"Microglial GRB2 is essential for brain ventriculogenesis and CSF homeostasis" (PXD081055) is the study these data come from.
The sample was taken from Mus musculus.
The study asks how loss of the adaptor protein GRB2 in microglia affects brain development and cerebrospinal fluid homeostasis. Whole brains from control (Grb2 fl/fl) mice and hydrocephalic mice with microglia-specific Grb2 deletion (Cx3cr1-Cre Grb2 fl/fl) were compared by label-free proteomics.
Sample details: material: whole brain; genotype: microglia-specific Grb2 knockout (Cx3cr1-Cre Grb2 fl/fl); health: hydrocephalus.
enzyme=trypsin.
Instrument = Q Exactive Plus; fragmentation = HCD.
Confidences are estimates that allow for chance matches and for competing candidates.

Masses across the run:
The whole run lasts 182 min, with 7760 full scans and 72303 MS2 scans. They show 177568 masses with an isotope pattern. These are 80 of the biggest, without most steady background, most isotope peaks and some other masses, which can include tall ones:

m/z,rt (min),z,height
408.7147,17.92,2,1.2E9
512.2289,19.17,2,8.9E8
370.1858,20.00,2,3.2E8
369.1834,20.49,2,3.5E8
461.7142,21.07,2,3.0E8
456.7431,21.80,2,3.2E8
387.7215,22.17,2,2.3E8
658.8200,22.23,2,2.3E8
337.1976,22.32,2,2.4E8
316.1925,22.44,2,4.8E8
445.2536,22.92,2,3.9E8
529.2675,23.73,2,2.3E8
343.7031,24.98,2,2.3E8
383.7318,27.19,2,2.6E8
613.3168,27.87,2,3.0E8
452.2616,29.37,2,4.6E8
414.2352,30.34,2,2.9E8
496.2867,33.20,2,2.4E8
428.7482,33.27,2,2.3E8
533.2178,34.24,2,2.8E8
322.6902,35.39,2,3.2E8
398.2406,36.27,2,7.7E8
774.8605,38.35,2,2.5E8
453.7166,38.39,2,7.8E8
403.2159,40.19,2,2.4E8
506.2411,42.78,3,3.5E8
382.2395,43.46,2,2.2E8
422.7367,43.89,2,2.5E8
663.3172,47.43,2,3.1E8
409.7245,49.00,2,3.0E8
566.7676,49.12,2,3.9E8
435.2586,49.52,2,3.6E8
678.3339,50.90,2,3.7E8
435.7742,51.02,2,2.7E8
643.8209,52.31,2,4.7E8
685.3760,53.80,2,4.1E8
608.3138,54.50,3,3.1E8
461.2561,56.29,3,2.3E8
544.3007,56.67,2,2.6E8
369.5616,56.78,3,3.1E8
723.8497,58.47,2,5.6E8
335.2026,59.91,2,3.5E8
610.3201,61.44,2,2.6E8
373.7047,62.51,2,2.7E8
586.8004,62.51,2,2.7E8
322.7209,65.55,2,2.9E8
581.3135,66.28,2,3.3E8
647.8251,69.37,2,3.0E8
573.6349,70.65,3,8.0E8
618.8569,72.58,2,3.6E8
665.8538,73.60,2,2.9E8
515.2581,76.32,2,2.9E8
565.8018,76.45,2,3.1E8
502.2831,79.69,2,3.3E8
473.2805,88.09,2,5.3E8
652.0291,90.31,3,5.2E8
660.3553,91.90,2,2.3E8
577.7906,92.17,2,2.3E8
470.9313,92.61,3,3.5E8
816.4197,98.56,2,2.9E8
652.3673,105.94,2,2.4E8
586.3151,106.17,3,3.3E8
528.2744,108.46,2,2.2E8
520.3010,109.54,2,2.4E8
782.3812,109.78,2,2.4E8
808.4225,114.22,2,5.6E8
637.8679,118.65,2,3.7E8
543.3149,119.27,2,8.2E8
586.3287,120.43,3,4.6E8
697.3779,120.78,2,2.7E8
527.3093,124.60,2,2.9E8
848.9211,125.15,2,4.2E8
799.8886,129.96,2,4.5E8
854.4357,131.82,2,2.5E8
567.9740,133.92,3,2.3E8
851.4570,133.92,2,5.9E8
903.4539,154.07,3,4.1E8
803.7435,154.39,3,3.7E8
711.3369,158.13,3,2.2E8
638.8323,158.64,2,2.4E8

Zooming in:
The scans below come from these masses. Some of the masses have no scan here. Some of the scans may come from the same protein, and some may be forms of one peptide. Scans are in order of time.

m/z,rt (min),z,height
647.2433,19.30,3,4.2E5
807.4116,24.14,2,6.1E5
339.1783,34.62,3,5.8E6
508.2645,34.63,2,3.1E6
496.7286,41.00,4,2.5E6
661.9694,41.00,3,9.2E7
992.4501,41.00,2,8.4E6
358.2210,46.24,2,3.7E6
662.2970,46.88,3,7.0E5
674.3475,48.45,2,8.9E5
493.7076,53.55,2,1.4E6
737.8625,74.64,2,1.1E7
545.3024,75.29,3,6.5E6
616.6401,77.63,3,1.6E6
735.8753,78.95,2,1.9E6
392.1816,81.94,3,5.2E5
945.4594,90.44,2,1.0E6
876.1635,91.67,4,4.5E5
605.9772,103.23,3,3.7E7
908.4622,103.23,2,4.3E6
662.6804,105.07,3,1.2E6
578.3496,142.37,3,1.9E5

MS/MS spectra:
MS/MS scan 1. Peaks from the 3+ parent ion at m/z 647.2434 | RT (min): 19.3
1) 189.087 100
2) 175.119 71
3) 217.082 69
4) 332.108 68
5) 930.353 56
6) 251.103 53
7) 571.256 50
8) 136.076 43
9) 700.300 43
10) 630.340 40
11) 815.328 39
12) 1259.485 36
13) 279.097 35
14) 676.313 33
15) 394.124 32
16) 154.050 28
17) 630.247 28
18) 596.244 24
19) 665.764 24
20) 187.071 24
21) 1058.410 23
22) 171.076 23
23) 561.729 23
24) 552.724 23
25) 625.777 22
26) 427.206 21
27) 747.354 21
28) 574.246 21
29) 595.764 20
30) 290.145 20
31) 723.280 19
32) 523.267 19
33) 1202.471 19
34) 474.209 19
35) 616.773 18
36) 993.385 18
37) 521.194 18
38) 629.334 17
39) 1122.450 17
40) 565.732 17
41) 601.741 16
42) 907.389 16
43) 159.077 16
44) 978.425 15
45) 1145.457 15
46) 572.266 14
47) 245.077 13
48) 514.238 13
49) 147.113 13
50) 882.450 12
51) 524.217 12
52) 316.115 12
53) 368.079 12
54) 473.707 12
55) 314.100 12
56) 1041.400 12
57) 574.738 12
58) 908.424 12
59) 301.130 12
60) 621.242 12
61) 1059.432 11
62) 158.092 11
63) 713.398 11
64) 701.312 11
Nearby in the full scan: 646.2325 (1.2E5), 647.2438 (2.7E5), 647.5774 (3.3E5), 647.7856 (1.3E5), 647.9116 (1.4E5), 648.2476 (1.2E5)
Interpretation: SEDYDAGGSQDDEGSHDR - very high, 99%
Matched peaks: immonium Y = 136.08; y1-NH3 = 158.09; internal-DA-CO = 159.08; y1 = 175.12; internal-DA = 187.07; a2 = 189.09; b2 = 217.08; internal-ED = 245.08; internal-DY-CO = 251.10; internal-DY = 279.10; y2 = 290.15; b3-H2O = 314.10; b3 = 332.11; internal-DYD = 394.12; y3 = 427.21; y4 = 514.24; y9-NH3²⁺ = 521.19; y5 = 571.26; y11²⁺ = 601.74; y12-H2O²⁺ = 621.24; y12²⁺ = 630.25; y13²⁺ = 665.76; y6 = 700.30; y14²⁺ = 723.28; y7 = 815.33; y8 = 930.35; y9 = 1058.41; y10 = 1145.46; y11 = 1202.47; y12 = 1259.49

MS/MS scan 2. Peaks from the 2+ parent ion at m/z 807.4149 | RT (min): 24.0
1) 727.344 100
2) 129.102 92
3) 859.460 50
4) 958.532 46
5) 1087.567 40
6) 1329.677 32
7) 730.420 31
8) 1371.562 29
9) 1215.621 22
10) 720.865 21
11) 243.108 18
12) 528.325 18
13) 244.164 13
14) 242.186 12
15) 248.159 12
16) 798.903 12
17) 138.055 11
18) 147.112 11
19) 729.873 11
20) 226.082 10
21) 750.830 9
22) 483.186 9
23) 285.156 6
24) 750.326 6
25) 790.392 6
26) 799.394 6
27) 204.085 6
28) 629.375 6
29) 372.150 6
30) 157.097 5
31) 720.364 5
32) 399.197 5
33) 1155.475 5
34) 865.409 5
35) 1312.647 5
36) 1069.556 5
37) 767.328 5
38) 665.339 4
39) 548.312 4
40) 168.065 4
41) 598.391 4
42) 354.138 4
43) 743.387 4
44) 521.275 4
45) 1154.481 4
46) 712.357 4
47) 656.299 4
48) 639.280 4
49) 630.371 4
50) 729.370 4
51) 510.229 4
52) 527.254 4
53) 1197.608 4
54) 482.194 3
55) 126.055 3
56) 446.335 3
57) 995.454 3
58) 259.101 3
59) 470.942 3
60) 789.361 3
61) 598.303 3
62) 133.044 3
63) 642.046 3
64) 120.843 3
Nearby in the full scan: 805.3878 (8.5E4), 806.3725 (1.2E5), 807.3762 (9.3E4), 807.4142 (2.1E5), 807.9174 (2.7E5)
Interpretation: GVQNQEVETTGARPK - very high, 99%
Matched peaks: a2 = 129.10; y1 = 147.11; b2 = 157.10; internal-QN = 243.11; y2 = 244.16; b3 = 285.16; internal-NQE-H2O = 354.14; internal-NQE = 372.15; b4 = 399.20; b5-NH3 = 510.23; b5 = 527.25; y5 = 528.33; y6 = 629.38; b6-NH3 = 639.28; b6 = 656.30; y12²⁺ = 665.34; y13-H2O²⁺ = 720.36; y13-NH3²⁺ = 720.87; y13²⁺ = 729.37; y7 = 730.42; precursor-NH3²⁺ = 798.90; y8 = 859.46; y9 = 958.53; y10-H2O = 1069.56; y10 = 1087.57; y11-H2O = 1197.61; y11 = 1215.62; y12-NH3 = 1312.65; y12 = 1329.68

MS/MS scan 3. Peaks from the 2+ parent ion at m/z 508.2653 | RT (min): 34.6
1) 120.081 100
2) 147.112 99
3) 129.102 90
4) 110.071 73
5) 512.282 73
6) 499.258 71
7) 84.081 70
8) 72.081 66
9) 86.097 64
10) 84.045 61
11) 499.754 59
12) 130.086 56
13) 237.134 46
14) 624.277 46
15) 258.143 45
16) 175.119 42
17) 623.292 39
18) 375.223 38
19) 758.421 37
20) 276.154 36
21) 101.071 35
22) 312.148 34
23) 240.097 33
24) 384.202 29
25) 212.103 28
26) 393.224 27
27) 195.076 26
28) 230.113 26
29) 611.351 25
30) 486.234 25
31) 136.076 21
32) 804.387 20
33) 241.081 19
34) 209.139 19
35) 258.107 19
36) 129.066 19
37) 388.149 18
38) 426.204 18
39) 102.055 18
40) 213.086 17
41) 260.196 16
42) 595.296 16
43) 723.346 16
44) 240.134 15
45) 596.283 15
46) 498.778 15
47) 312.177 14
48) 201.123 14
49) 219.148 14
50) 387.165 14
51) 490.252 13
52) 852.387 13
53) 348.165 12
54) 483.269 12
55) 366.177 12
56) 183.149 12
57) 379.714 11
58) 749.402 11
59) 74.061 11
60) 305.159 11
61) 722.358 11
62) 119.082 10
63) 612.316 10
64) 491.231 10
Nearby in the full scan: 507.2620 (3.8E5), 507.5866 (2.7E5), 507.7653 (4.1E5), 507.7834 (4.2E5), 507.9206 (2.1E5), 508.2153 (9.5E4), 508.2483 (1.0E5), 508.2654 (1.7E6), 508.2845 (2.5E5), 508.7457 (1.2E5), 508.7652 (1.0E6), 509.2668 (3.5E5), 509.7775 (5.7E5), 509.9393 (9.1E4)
Interpretation: QEFVHVEK - very high, 99%
Matched peaks: immonium V = 72.08; immonium E-H2O = 84.05; immonium K-NH3 = 84.08; a1 = 101.07; immonium E = 102.06; immonium H = 110.07; immonium F = 120.08; y1-H2O = 129.10; y1-NH3 = 130.09; y1 = 147.11; internal-VH-CO = 209.14; a2 = 230.11; internal-VH = 237.13; b2-H2O = 240.10; b2-NH3 = 241.08; b2 = 258.11; y2-H2O = 258.14; y2 = 276.15; b5-H2O²⁺ = 312.15; internal-HVE-H2O = 348.17; internal-HVE = 366.18; y3 = 375.22; y6²⁺ = 379.71; internal-FVH = 384.20; b3-H2O = 387.17; b3-NH3 = 388.15; b7-H2O²⁺ = 426.20; internal-FVHV = 483.27; b4-H2O = 486.23; precursor-H2O²⁺ = 499.26; precursor-NH3²⁺ = 499.75; y4 = 512.28; y5 = 611.35; b5-H2O = 623.29; b5-NH3 = 624.28; b6-H2O = 722.36; b6-NH3 = 723.35; y6 = 758.42; b7-NH3 = 852.39

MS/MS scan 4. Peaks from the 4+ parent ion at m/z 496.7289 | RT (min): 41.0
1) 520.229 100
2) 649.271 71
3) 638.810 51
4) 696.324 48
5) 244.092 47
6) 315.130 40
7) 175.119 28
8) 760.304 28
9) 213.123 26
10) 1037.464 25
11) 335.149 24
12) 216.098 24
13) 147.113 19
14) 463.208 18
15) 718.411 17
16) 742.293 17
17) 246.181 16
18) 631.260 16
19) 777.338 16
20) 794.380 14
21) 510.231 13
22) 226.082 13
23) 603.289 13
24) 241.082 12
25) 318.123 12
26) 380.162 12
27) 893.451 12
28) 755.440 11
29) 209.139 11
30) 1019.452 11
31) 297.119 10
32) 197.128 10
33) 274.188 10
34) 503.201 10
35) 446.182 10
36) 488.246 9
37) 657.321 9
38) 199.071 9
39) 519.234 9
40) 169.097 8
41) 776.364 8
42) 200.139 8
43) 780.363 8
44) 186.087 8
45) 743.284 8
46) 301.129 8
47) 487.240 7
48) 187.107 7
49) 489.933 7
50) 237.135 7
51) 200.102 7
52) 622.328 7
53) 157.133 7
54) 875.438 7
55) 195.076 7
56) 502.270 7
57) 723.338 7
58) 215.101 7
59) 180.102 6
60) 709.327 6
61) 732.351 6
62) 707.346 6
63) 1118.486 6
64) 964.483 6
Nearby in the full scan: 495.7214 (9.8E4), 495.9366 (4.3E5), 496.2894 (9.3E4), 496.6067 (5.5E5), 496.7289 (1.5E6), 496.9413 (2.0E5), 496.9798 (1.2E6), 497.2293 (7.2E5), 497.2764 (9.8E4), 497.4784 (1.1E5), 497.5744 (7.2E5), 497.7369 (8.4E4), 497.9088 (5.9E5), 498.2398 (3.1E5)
Interpretation: NEAIQAAHDSVAQEGQC[Carbamidomethyl]R - very high, 99%
Matched peaks: internal-SV-H2O = 169.10; y1 = 175.12; internal-GQ = 186.09; internal-SV = 187.11; internal-QA = 200.10; a2 = 216.10; b2-H2O = 226.08; b2 = 244.09; b3-H2O = 297.12; b3 = 315.13; y2-NH3 = 318.12; y2 = 335.15; y6-H2O²⁺ = 380.16; y3-NH3 = 446.18; y3 = 463.21; y4-NH3 = 503.20; b10-H2O²⁺ = 510.23; b10²⁺ = 519.23; y4 = 520.23; y5-H2O = 631.26; y5 = 649.27; y6-NH3 = 760.30; b10-H2O = 1019.45; b10 = 1037.46

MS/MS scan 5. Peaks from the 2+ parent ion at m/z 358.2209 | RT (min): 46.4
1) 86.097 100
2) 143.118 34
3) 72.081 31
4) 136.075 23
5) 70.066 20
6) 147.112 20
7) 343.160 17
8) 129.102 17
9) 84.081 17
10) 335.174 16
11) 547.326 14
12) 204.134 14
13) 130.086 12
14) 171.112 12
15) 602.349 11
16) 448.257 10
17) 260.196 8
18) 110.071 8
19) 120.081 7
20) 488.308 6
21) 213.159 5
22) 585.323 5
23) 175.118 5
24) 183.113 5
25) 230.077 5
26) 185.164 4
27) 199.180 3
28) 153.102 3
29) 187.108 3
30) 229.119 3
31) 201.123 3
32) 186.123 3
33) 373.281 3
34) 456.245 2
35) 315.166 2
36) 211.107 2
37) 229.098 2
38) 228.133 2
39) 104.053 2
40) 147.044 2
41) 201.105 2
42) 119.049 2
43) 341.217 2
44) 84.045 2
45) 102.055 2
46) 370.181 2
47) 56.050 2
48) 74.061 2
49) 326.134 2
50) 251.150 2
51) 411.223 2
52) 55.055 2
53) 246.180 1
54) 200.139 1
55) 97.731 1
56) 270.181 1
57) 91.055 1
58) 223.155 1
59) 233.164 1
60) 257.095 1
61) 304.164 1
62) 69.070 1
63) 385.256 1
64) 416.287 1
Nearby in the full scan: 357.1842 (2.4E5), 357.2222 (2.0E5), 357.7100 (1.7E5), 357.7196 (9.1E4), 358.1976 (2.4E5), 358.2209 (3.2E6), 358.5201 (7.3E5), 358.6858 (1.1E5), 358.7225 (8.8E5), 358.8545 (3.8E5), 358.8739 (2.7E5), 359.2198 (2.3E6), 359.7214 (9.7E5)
Interpretation: LGGDLLK - very high, 99%
Matched peaks: immonium K-NH3 = 84.08; immonium L/I = 86.10; y1-H2O = 129.10; y1-NH3 = 130.09; a2 = 143.12; y1 = 147.11; b2-H2O = 153.10; b2 = 171.11; a3 = 200.14; internal-DL-CO = 201.12; b3 = 228.13; internal-DL = 229.12; internal-GGD = 230.08; y2 = 260.20; a4 = 315.17; b4 = 343.16; y3 = 373.28; b5 = 456.25; y4 = 488.31; y6-NH3 = 585.32; y6 = 602.35

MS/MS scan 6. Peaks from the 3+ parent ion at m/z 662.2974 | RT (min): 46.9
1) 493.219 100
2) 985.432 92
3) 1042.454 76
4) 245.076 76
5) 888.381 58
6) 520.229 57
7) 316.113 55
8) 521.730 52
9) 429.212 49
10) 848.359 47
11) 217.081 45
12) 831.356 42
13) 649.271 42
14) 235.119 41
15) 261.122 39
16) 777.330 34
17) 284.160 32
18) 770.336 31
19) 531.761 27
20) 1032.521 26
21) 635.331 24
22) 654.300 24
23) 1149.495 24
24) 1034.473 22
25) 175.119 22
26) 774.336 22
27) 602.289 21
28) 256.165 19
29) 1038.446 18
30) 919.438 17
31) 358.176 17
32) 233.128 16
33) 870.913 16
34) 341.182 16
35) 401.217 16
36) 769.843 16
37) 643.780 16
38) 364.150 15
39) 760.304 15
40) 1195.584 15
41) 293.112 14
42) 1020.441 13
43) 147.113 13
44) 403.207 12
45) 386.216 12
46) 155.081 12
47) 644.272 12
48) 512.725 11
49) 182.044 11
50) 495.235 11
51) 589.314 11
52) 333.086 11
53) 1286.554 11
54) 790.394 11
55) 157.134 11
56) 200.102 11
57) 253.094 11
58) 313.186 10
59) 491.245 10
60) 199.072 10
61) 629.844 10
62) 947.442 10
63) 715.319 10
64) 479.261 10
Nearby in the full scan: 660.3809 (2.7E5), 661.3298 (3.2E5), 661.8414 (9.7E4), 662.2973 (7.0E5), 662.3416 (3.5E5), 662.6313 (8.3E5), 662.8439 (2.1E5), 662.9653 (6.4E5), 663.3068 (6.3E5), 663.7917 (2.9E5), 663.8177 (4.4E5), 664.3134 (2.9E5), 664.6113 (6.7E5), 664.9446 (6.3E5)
Relative to scan 4, the neutral mass is about 0.98 Da heavier. Shared peaks include scan 4's y1, y4 and y5. Moved by the same mass: that scan's b2 to 245.08, b3 to 316.11, b10 to 1038.45.
Interpretation: N[Deamidated]EAIQAAHDSVAQEGQC[Carbamidomethyl]R - high, 95%
Matched peaks: y1 = 175.12; a2 = 217.08; b2 = 245.08; internal-AIQ = 313.19; b3 = 316.11; y4 = 520.23; y11²⁺ = 643.78; y5 = 649.27; y6-NH3 = 760.30; y14-H2O²⁺ = 769.84; y14-NH3²⁺ = 770.34; y6 = 777.33; y7 = 848.36; y16²⁺ = 870.91; y8 = 947.44; b10-H2O = 1020.44; y9 = 1034.47; b10 = 1038.45; y10 = 1149.50; y11 = 1286.55

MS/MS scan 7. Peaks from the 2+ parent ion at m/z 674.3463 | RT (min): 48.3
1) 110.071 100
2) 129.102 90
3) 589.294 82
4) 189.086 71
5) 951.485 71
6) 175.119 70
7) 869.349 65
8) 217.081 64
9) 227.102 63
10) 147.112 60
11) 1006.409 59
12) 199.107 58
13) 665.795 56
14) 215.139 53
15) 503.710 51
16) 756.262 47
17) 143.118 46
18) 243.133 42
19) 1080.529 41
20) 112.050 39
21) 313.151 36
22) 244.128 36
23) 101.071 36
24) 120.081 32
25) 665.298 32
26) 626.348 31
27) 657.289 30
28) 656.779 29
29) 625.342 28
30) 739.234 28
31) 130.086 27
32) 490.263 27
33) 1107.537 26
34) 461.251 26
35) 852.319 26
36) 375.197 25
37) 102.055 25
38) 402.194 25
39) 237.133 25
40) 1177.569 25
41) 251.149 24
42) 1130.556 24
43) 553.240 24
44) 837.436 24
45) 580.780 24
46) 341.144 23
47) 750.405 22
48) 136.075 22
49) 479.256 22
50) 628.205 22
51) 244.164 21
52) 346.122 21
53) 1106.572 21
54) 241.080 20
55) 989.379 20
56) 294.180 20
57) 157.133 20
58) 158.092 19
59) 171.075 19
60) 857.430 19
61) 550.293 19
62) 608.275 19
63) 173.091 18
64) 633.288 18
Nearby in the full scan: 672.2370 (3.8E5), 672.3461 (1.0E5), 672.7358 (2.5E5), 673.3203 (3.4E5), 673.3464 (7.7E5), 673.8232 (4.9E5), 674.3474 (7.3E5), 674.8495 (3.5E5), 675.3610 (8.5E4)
Interpretation: AVPENSTVQQFK - very high, 99%
Matched peaks: immonium Q = 101.07; immonium E = 102.06; immonium F = 120.08; y1-H2O = 129.10; y1-NH3 = 130.09; a2 = 143.12; y1 = 147.11; y2 = 294.18; internal-PEN = 341.14; internal-NSTV = 402.19; y4 = 550.29; y10-NH3²⁺ = 580.78; y10²⁺ = 589.29; y6 = 750.41; y7 = 837.44; y8 = 951.49; y9 = 1080.53; y10 = 1177.57

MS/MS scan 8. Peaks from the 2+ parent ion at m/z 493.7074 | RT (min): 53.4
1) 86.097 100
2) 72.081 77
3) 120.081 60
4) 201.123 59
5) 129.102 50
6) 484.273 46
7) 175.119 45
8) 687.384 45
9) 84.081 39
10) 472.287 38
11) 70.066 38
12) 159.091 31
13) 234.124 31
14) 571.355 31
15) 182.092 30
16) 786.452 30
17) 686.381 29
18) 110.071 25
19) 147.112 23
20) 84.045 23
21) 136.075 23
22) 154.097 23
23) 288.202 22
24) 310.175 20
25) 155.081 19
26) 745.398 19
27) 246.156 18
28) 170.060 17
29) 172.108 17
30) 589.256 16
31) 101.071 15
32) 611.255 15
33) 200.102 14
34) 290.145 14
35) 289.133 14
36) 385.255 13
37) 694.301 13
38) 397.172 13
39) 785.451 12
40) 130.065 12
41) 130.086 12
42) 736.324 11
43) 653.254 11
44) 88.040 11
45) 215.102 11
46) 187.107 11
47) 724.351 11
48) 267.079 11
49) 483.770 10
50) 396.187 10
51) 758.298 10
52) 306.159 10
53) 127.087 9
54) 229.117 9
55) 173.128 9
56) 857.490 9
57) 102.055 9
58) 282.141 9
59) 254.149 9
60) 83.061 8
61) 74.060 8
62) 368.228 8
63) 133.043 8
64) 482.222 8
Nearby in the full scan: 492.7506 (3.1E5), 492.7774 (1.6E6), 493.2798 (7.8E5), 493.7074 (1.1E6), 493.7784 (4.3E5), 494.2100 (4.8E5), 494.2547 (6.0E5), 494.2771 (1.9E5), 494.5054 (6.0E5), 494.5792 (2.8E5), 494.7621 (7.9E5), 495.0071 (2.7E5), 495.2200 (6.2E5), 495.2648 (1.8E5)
Interpretation: WFTM[Oxidation]DDR - high, 90%
Matched peaks: immonium T = 74.06; immonium D = 88.04; immonium F = 120.08; immonium W = 159.09; y1 = 175.12; y2 = 290.15; a2 = 306.16; y5-CH4SO = 589.26; y5 = 653.25; y6-CH4SO = 736.32

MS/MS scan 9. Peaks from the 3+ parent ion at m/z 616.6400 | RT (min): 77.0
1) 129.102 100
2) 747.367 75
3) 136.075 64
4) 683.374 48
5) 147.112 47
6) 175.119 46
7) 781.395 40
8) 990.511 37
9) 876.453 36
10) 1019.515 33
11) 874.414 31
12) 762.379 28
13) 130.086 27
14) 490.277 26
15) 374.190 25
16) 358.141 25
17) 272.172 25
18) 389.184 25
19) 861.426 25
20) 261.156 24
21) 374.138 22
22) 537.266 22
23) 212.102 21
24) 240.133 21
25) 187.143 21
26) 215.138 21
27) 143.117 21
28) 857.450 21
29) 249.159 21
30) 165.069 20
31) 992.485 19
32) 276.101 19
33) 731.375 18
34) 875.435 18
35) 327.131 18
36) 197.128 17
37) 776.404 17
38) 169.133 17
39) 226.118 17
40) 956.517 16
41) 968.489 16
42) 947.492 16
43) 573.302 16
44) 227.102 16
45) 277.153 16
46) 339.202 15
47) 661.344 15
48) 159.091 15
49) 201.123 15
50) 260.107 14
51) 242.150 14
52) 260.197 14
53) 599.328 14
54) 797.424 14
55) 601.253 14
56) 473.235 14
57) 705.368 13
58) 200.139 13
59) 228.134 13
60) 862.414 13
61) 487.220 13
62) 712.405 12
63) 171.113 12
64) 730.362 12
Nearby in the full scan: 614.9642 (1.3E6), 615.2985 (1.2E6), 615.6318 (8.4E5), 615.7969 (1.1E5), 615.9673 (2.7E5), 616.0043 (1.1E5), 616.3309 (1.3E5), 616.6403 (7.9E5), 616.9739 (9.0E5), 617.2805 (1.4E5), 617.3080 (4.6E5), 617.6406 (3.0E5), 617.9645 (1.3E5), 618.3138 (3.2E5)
Interpretation: M[Oxidation]QLKPMEINPEM[Oxidation]LNK - very high, 98%
Matched peaks: y1-H2O = 129.10; y1-NH3 = 130.09; y1 = 147.11; b2-CH4SO = 212.10; y2 = 261.16; b2 = 276.10; internal-PME = 358.14; internal-PEM[Oxidation] = 374.14; y6²⁺ = 374.19; b3 = 389.18; internal-PEM[Oxidation]L = 487.22; y6-CH4SO = 683.37; y12²⁺ = 730.36; y6 = 747.37; b7 = 874.41

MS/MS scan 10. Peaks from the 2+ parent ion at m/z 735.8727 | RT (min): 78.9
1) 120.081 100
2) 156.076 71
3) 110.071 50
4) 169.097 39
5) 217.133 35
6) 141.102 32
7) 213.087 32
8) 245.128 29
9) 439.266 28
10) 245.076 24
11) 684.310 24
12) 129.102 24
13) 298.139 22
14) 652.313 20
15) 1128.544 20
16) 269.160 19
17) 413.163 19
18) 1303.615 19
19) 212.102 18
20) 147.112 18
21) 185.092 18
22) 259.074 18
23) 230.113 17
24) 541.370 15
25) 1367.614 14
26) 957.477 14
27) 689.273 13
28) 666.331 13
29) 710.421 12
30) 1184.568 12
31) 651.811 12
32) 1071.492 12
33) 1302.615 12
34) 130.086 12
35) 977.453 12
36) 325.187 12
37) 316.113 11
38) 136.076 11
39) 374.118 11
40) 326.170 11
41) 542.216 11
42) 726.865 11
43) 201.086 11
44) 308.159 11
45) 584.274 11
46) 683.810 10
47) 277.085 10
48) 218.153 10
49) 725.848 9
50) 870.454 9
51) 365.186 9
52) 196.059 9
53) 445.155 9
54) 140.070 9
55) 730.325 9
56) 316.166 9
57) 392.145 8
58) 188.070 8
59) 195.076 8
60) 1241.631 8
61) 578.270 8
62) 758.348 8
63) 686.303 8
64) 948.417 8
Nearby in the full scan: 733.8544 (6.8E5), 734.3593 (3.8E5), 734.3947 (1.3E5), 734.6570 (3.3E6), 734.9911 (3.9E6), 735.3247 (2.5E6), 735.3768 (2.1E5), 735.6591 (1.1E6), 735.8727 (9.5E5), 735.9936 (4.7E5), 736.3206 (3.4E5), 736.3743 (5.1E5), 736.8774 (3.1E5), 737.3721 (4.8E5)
Interpretation: QTIGNSC[Carbamidomethyl]GTIGLIH - very high, 99%
Matched peaks: immonium H = 110.07; y1 = 156.08; b2-H2O = 212.10; b2-NH3 = 213.09; b2 = 230.11; y2 = 269.16; b3-H2O = 325.19; b3-NH3 = 326.17; y4 = 439.27; y7 = 710.42; precursor-H2O²⁺ = 726.87; y8 = 870.45; y9 = 957.48; b11-H2O = 1071.49; y11 = 1128.54; b12-H2O = 1184.57; y12 = 1241.63

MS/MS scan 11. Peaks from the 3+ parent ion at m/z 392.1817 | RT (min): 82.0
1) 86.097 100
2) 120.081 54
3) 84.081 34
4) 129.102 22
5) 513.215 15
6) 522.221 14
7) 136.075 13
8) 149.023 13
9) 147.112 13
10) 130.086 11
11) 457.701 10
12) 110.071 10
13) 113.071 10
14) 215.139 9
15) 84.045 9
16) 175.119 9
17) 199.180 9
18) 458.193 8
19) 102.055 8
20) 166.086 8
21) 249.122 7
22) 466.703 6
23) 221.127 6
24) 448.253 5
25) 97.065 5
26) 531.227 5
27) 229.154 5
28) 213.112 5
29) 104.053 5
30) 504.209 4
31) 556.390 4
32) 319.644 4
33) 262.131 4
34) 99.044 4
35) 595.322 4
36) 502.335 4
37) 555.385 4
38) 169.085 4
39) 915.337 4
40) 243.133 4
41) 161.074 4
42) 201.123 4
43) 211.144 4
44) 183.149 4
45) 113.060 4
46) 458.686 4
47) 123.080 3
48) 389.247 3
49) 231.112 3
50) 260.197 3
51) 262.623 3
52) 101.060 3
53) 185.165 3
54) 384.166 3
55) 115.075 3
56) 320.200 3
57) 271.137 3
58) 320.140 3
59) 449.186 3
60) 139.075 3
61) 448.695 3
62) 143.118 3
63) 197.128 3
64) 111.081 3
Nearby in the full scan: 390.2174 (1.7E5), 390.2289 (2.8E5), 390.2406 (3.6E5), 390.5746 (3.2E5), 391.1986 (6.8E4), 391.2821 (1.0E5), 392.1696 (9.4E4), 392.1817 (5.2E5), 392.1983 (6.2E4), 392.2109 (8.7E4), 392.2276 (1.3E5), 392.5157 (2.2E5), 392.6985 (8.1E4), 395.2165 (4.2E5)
Interpretation: LEFEDGSVLK, carrying a calcium ion in place of two protons (+37.947 Da) at an undetermined site - very low, 25%; else other - moderate, 75%
Matched peaks: immonium E-H2O = 84.05; immonium K-NH3 = 84.08; immonium L/I = 86.10; immonium E = 102.06; immonium F = 120.08; y1-H2O = 129.10; y1-NH3 = 130.09; y1 = 147.11; a2 = 215.14; b2 = 243.13; y2 = 260.20; y6-H2O²⁺ = 319.64; y7-H2O²⁺ = 384.17; y8-H2O²⁺ = 457.70; y8-NH3²⁺ = 458.19; y8²⁺ = 466.70; y9-H2O²⁺ = 522.22; y9²⁺ = 531.23; b8 = 915.34

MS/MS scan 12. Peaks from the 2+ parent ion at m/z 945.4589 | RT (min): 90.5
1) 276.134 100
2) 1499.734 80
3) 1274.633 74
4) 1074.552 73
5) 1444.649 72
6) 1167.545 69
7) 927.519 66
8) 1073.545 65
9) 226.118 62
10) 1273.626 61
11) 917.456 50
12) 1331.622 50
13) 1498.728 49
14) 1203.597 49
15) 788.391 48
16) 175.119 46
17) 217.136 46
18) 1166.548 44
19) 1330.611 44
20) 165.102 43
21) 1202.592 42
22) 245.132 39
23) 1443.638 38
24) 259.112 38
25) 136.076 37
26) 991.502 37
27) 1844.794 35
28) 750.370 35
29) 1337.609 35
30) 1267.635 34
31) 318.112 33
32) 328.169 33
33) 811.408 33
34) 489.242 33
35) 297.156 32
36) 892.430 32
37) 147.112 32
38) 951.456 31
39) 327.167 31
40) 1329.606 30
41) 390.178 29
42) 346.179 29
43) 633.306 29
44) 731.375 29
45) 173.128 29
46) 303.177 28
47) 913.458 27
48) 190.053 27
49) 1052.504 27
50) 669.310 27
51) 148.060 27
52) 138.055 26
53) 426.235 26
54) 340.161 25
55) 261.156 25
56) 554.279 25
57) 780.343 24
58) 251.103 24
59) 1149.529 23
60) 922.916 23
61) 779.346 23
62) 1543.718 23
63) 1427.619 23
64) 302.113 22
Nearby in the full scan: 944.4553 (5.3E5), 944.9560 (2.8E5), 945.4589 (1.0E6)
Against scan 9, the neutral mass is about 42.01 Da heavier. Shared peaks include that scan's y1 and y2. Shifted by that mass: scan 9's b2 to 318.11.
Interpretation: [Acetyl]-M[Oxidation]QLKPM[Oxidation]EINPEMLNK - high, 85%; else other - very low, 15%
Matched peaks: y1 = 147.11; b1 = 190.05; y2 = 261.16; b2 = 318.11; y6 = 731.38; precursor-CH4SO²⁺ = 913.46; y11-CH4SO = 1267.64; y11 = 1331.62

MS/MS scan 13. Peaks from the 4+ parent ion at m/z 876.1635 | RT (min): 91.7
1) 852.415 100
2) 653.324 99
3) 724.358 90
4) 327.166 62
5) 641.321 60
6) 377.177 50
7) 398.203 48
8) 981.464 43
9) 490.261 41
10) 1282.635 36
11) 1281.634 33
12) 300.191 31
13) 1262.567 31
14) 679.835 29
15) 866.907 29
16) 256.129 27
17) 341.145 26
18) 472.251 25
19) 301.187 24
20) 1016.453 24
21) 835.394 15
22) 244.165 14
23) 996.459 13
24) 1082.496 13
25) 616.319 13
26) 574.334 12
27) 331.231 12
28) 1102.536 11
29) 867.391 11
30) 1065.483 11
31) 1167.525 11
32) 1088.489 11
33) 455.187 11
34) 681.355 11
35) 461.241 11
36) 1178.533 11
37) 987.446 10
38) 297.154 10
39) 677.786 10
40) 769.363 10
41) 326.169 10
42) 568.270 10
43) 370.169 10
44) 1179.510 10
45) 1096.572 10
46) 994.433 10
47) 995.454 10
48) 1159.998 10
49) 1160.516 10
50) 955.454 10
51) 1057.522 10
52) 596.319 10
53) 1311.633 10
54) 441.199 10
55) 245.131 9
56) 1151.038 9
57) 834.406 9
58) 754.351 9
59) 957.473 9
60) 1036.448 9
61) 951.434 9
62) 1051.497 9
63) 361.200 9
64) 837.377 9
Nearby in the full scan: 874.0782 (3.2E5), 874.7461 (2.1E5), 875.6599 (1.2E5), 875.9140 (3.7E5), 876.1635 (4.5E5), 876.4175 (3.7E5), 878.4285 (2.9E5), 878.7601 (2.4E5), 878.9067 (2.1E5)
Interpretation: SVISNPNENLINSNPVHNSDSANTEQAYLSDR isolated at M+2 - low, 50%; else SVISNPNENLIN[Deamidated]SNPVHNSDSANTEQAYLSDR isolated at M+1 - very low, 10%; else SVISNPNENLINSN[Deamidated]PVHNSDSANTEQAYLSDR isolated at M+1 - very low, 10%; else SVISNPNENLINSNPVHN[Deamidated]SDSANTEQAYLSDR isolated at M+1 - very low, 10%; else other - very low, 20%
Either deamidation, or the instrument picked a heavier isotope.
Matched peaks (first sequence): b3 = 300.19; y5²⁺ = 327.17; internal-PNE = 341.15; y3 = 377.18; internal-SNPV = 398.20; internal-NPNE = 455.19; y4-H2O = 472.25; y4 = 490.26; internal-PNENL = 568.27; y5 = 653.32; internal-PNENLI = 681.36; y6 = 724.36; y7-H2O = 834.41; y7-NH3 = 835.39; y7 = 852.42; b9 = 955.45; y8 = 981.46; b10-NH3 = 1051.50; y9-NH3 = 1065.48; y9 = 1082.50; y21²⁺ = 1160.00; y10-H2O = 1178.53; y10-NH3 = 1179.51

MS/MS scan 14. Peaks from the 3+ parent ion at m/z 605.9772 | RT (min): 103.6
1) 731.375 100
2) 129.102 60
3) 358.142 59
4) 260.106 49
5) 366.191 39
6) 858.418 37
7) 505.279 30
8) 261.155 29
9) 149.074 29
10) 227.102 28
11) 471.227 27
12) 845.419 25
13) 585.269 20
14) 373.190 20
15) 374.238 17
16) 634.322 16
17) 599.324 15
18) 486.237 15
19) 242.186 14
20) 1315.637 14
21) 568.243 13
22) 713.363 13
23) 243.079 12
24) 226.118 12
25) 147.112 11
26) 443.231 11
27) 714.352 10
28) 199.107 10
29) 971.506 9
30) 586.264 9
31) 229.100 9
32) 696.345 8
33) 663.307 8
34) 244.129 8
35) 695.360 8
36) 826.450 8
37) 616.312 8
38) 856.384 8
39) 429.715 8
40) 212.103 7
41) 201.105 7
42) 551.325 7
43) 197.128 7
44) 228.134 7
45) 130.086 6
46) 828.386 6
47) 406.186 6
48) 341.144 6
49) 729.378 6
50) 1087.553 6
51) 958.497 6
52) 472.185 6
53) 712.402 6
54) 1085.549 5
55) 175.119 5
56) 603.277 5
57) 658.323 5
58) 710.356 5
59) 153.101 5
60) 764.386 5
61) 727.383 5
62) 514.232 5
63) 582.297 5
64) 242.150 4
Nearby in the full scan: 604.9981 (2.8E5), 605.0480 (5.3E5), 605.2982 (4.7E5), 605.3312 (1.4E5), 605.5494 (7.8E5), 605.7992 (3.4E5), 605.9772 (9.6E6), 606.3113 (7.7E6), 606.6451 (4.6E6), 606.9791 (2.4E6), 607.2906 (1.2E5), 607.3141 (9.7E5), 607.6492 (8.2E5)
Relative to scan 12, this peptide measures about 73.99 Da lighter. Shared peaks include scan 12's y1, y2 and y6.
Interpretation: MQLKPMEINPEMLNK - very high, 99%
Matched peaks: y1-H2O = 129.10; y1-NH3 = 130.09; y1 = 147.11; internal-PE-CO = 199.11; internal-PM-CO = 201.11; internal-NP = 212.10; internal-PE = 227.10; internal-IN = 228.13; internal-PM = 229.10; internal-QL = 242.15; internal-LK = 242.19; b2-NH3 = 243.08; y2-NH3 = 244.13; b2 = 260.11; y2 = 261.16; internal-NPE = 341.14; internal-PME = 358.14; y6²⁺ = 366.19; b3 = 373.19; y3 = 374.24; b7²⁺ = 429.72; internal-PMEI = 471.23; internal-NPEM = 472.19; internal-KPME = 486.24; y4 = 505.28; internal-PMEIN = 585.27; y5-H2O = 616.31; y5 = 634.32; y11²⁺ = 658.32; y6-H2O = 713.36; y6-NH3 = 714.35; b6 = 729.38; y6 = 731.38; y7-NH3 = 828.39; y7 = 845.42; b7 = 858.42; y8 = 958.50; b8 = 971.51; b9 = 1085.55; y9 = 1087.55; y11 = 1315.64

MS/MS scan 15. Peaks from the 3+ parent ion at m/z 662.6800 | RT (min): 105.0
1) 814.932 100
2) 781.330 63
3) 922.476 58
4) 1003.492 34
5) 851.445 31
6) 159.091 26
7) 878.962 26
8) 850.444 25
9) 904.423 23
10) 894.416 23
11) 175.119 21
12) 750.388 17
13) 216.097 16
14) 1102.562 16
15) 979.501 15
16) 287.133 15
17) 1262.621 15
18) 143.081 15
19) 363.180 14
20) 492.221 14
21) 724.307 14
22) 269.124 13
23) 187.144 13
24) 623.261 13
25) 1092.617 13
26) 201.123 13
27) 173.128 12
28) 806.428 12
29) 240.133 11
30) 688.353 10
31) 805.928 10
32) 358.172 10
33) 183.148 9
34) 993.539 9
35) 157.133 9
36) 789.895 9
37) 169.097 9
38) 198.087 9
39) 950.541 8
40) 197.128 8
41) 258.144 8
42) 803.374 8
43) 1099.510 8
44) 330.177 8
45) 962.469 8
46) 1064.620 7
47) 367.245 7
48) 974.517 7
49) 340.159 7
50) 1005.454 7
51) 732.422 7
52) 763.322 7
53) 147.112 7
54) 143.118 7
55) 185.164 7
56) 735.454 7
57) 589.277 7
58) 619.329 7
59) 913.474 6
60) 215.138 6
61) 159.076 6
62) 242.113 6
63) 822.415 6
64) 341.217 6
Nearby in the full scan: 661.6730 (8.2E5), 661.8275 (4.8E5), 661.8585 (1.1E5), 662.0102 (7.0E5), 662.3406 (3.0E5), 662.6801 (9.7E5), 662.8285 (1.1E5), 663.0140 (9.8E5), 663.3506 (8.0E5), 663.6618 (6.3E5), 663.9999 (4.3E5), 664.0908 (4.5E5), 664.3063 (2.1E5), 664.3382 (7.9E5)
Interpretation: AASGAPLRPATVLGTMEMGR - very high, 99%
Matched peaks: b2 = 143.08; internal-AS = 159.08; internal-AP = 169.10; internal-TV-CO = 173.13; y1 = 175.12; internal-ASG-H2O = 198.09; internal-TV = 201.12; internal-ASG = 216.10; b4-H2O = 269.12; b4 = 287.13; a5 = 330.18; b5-H2O = 340.16; b5 = 358.17; y3 = 363.18; internal-PLR = 367.25; y4 = 492.22; y5 = 623.26; y6 = 724.31; y7-H2O = 763.32; y7 = 781.33; y15-H2O²⁺ = 805.93; y15-H2O²⁺ isotope = 806.43; y15²⁺ = 814.93; y16²⁺ = 850.44; y17²⁺ = 878.96; y8 = 894.42; y18-H2O²⁺ = 913.47; y18²⁺ = 922.48; b11 = 993.54; a12 = 1064.62; b12 = 1092.62; y12 = 1262.62

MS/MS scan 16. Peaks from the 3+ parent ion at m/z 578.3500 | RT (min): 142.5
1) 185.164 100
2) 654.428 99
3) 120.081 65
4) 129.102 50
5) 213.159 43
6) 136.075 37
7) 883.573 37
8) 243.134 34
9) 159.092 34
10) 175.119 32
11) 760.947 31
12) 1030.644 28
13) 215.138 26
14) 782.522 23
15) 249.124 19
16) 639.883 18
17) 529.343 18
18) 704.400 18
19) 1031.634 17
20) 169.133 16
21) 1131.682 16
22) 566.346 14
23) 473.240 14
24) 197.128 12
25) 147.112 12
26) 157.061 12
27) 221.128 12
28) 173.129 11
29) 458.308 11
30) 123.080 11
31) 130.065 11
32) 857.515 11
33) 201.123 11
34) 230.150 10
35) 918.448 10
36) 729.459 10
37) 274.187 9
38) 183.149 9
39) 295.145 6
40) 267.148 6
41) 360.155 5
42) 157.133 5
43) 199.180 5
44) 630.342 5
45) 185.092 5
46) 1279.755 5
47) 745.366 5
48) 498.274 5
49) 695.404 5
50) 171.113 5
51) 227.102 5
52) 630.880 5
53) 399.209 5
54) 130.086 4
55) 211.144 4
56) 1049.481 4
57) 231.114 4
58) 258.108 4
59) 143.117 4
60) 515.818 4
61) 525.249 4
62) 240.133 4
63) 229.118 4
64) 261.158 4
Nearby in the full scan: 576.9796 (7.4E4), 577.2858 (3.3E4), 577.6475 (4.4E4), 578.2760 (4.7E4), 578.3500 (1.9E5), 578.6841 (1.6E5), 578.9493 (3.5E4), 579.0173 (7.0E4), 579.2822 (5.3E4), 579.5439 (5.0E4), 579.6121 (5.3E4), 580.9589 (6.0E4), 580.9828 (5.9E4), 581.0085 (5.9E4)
Interpretation: LVLEFTFTKPVLAVR - very high, 99%
Matched peaks: immonium F = 120.08; internal-AV-CO = 143.12; internal-PV-CO = 169.13; internal-AV = 171.11; y1 = 175.12; a2 = 185.16; internal-PV = 197.13; b2 = 213.16; internal-LE-CO = 215.14; internal-FT-CO = 221.13; internal-TK = 230.15; internal-FT-H2O = 231.11; internal-LE = 243.13; internal-FT = 249.12; y2 = 274.19; y4 = 458.31; y9²⁺ = 515.82; y10²⁺ = 566.35; y11-H2O²⁺ = 630.88; y11²⁺ = 639.88; y6 = 654.43; y12-H2O²⁺ = 695.40; y12²⁺ = 704.40; y13²⁺ = 760.95; y7 = 782.52; y8 = 883.57; y9 = 1030.64; y10 = 1131.68

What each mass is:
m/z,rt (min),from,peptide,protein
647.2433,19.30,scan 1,SEDYDAGGSQDDEGSHDR,Btbd8
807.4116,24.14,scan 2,GVQNQEVETTGARPK,Btbd8
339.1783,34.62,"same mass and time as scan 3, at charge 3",QEFVHVEK,Adap1
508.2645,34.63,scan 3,QEFVHVEK,Adap1
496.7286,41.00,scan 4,NEAIQAAHDSVAQEGQC[Carbamidomethyl]R,Uchl1
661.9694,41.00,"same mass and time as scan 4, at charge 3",NEAIQAAHDSVAQEGQC[Carbamidomethyl]R,Uchl1
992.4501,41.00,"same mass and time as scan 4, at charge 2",NEAIQAAHDSVAQEGQC[Carbamidomethyl]R,Uchl1
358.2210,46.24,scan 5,LGGDLLK,Btbd8
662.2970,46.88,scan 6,N[Deamidated]EAIQAAHDSVAQEGQC[Carbamidomethyl]R,Uchl1
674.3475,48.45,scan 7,AVPENSTVQQFK,Ubqln2
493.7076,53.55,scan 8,WFTM[Oxidation]DDR,Adap1
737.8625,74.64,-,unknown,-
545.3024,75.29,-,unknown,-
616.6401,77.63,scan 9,M[Oxidation]QLKPMEINPEM[Oxidation]LNK,Uchl1
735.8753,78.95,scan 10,QTIGNSC[Carbamidomethyl]GTIGLIH,Uchl1
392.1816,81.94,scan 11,"LEFEDGSVLK and a calcium ion in place of two protons (+37.947 Da), position not fixed by the fragments (only a guess)","Uchl1, if the peptide is right"
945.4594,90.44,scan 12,[Acetyl]-M[Oxidation]QLKPM[Oxidation]EINPEMLNK,Uchl1
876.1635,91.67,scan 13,SVISNPNENLINSNPVHNSDSANTEQAYLSDR isolated at M+2 (uncertain),"Btbd8, if the peptide is right"
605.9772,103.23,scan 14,MQLKPMEINPEMLNK,Uchl1
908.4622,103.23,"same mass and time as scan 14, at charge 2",MQLKPMEINPEMLNK,Uchl1
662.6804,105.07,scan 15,AASGAPLRPATVLGTMEMGR,Akr7a2
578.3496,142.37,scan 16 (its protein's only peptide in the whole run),LVLEFTFTKPVLAVR,Wdr45 (rests on one peptide)

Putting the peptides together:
- Scans 1, 2 and 5: 3 peptides of BTB/POZ domain-containing protein 8 (Btbd8, D3YUB6). These scans cover residues 191-197, 670-684 and 1226-1243 of its 1751 residues. Scan 13 may belong here too.
- Scans 3 and 8: 2 peptides of ArfGAP with dual PH domains 1 (Adap1, E9PY16). These scans cover residues 116-123 and 274-280 of its 374 residues.
- Scans 4, 6, 9, 10, 12 and 14: 3 peptides of Ubiquitin carboxyl-terminal hydrolase isozyme L1 (Uchl1, Q9R0P9). These scans cover residues 1-15, 84-97 and 136-153 of its 223 residues. Scan 11 may belong here too.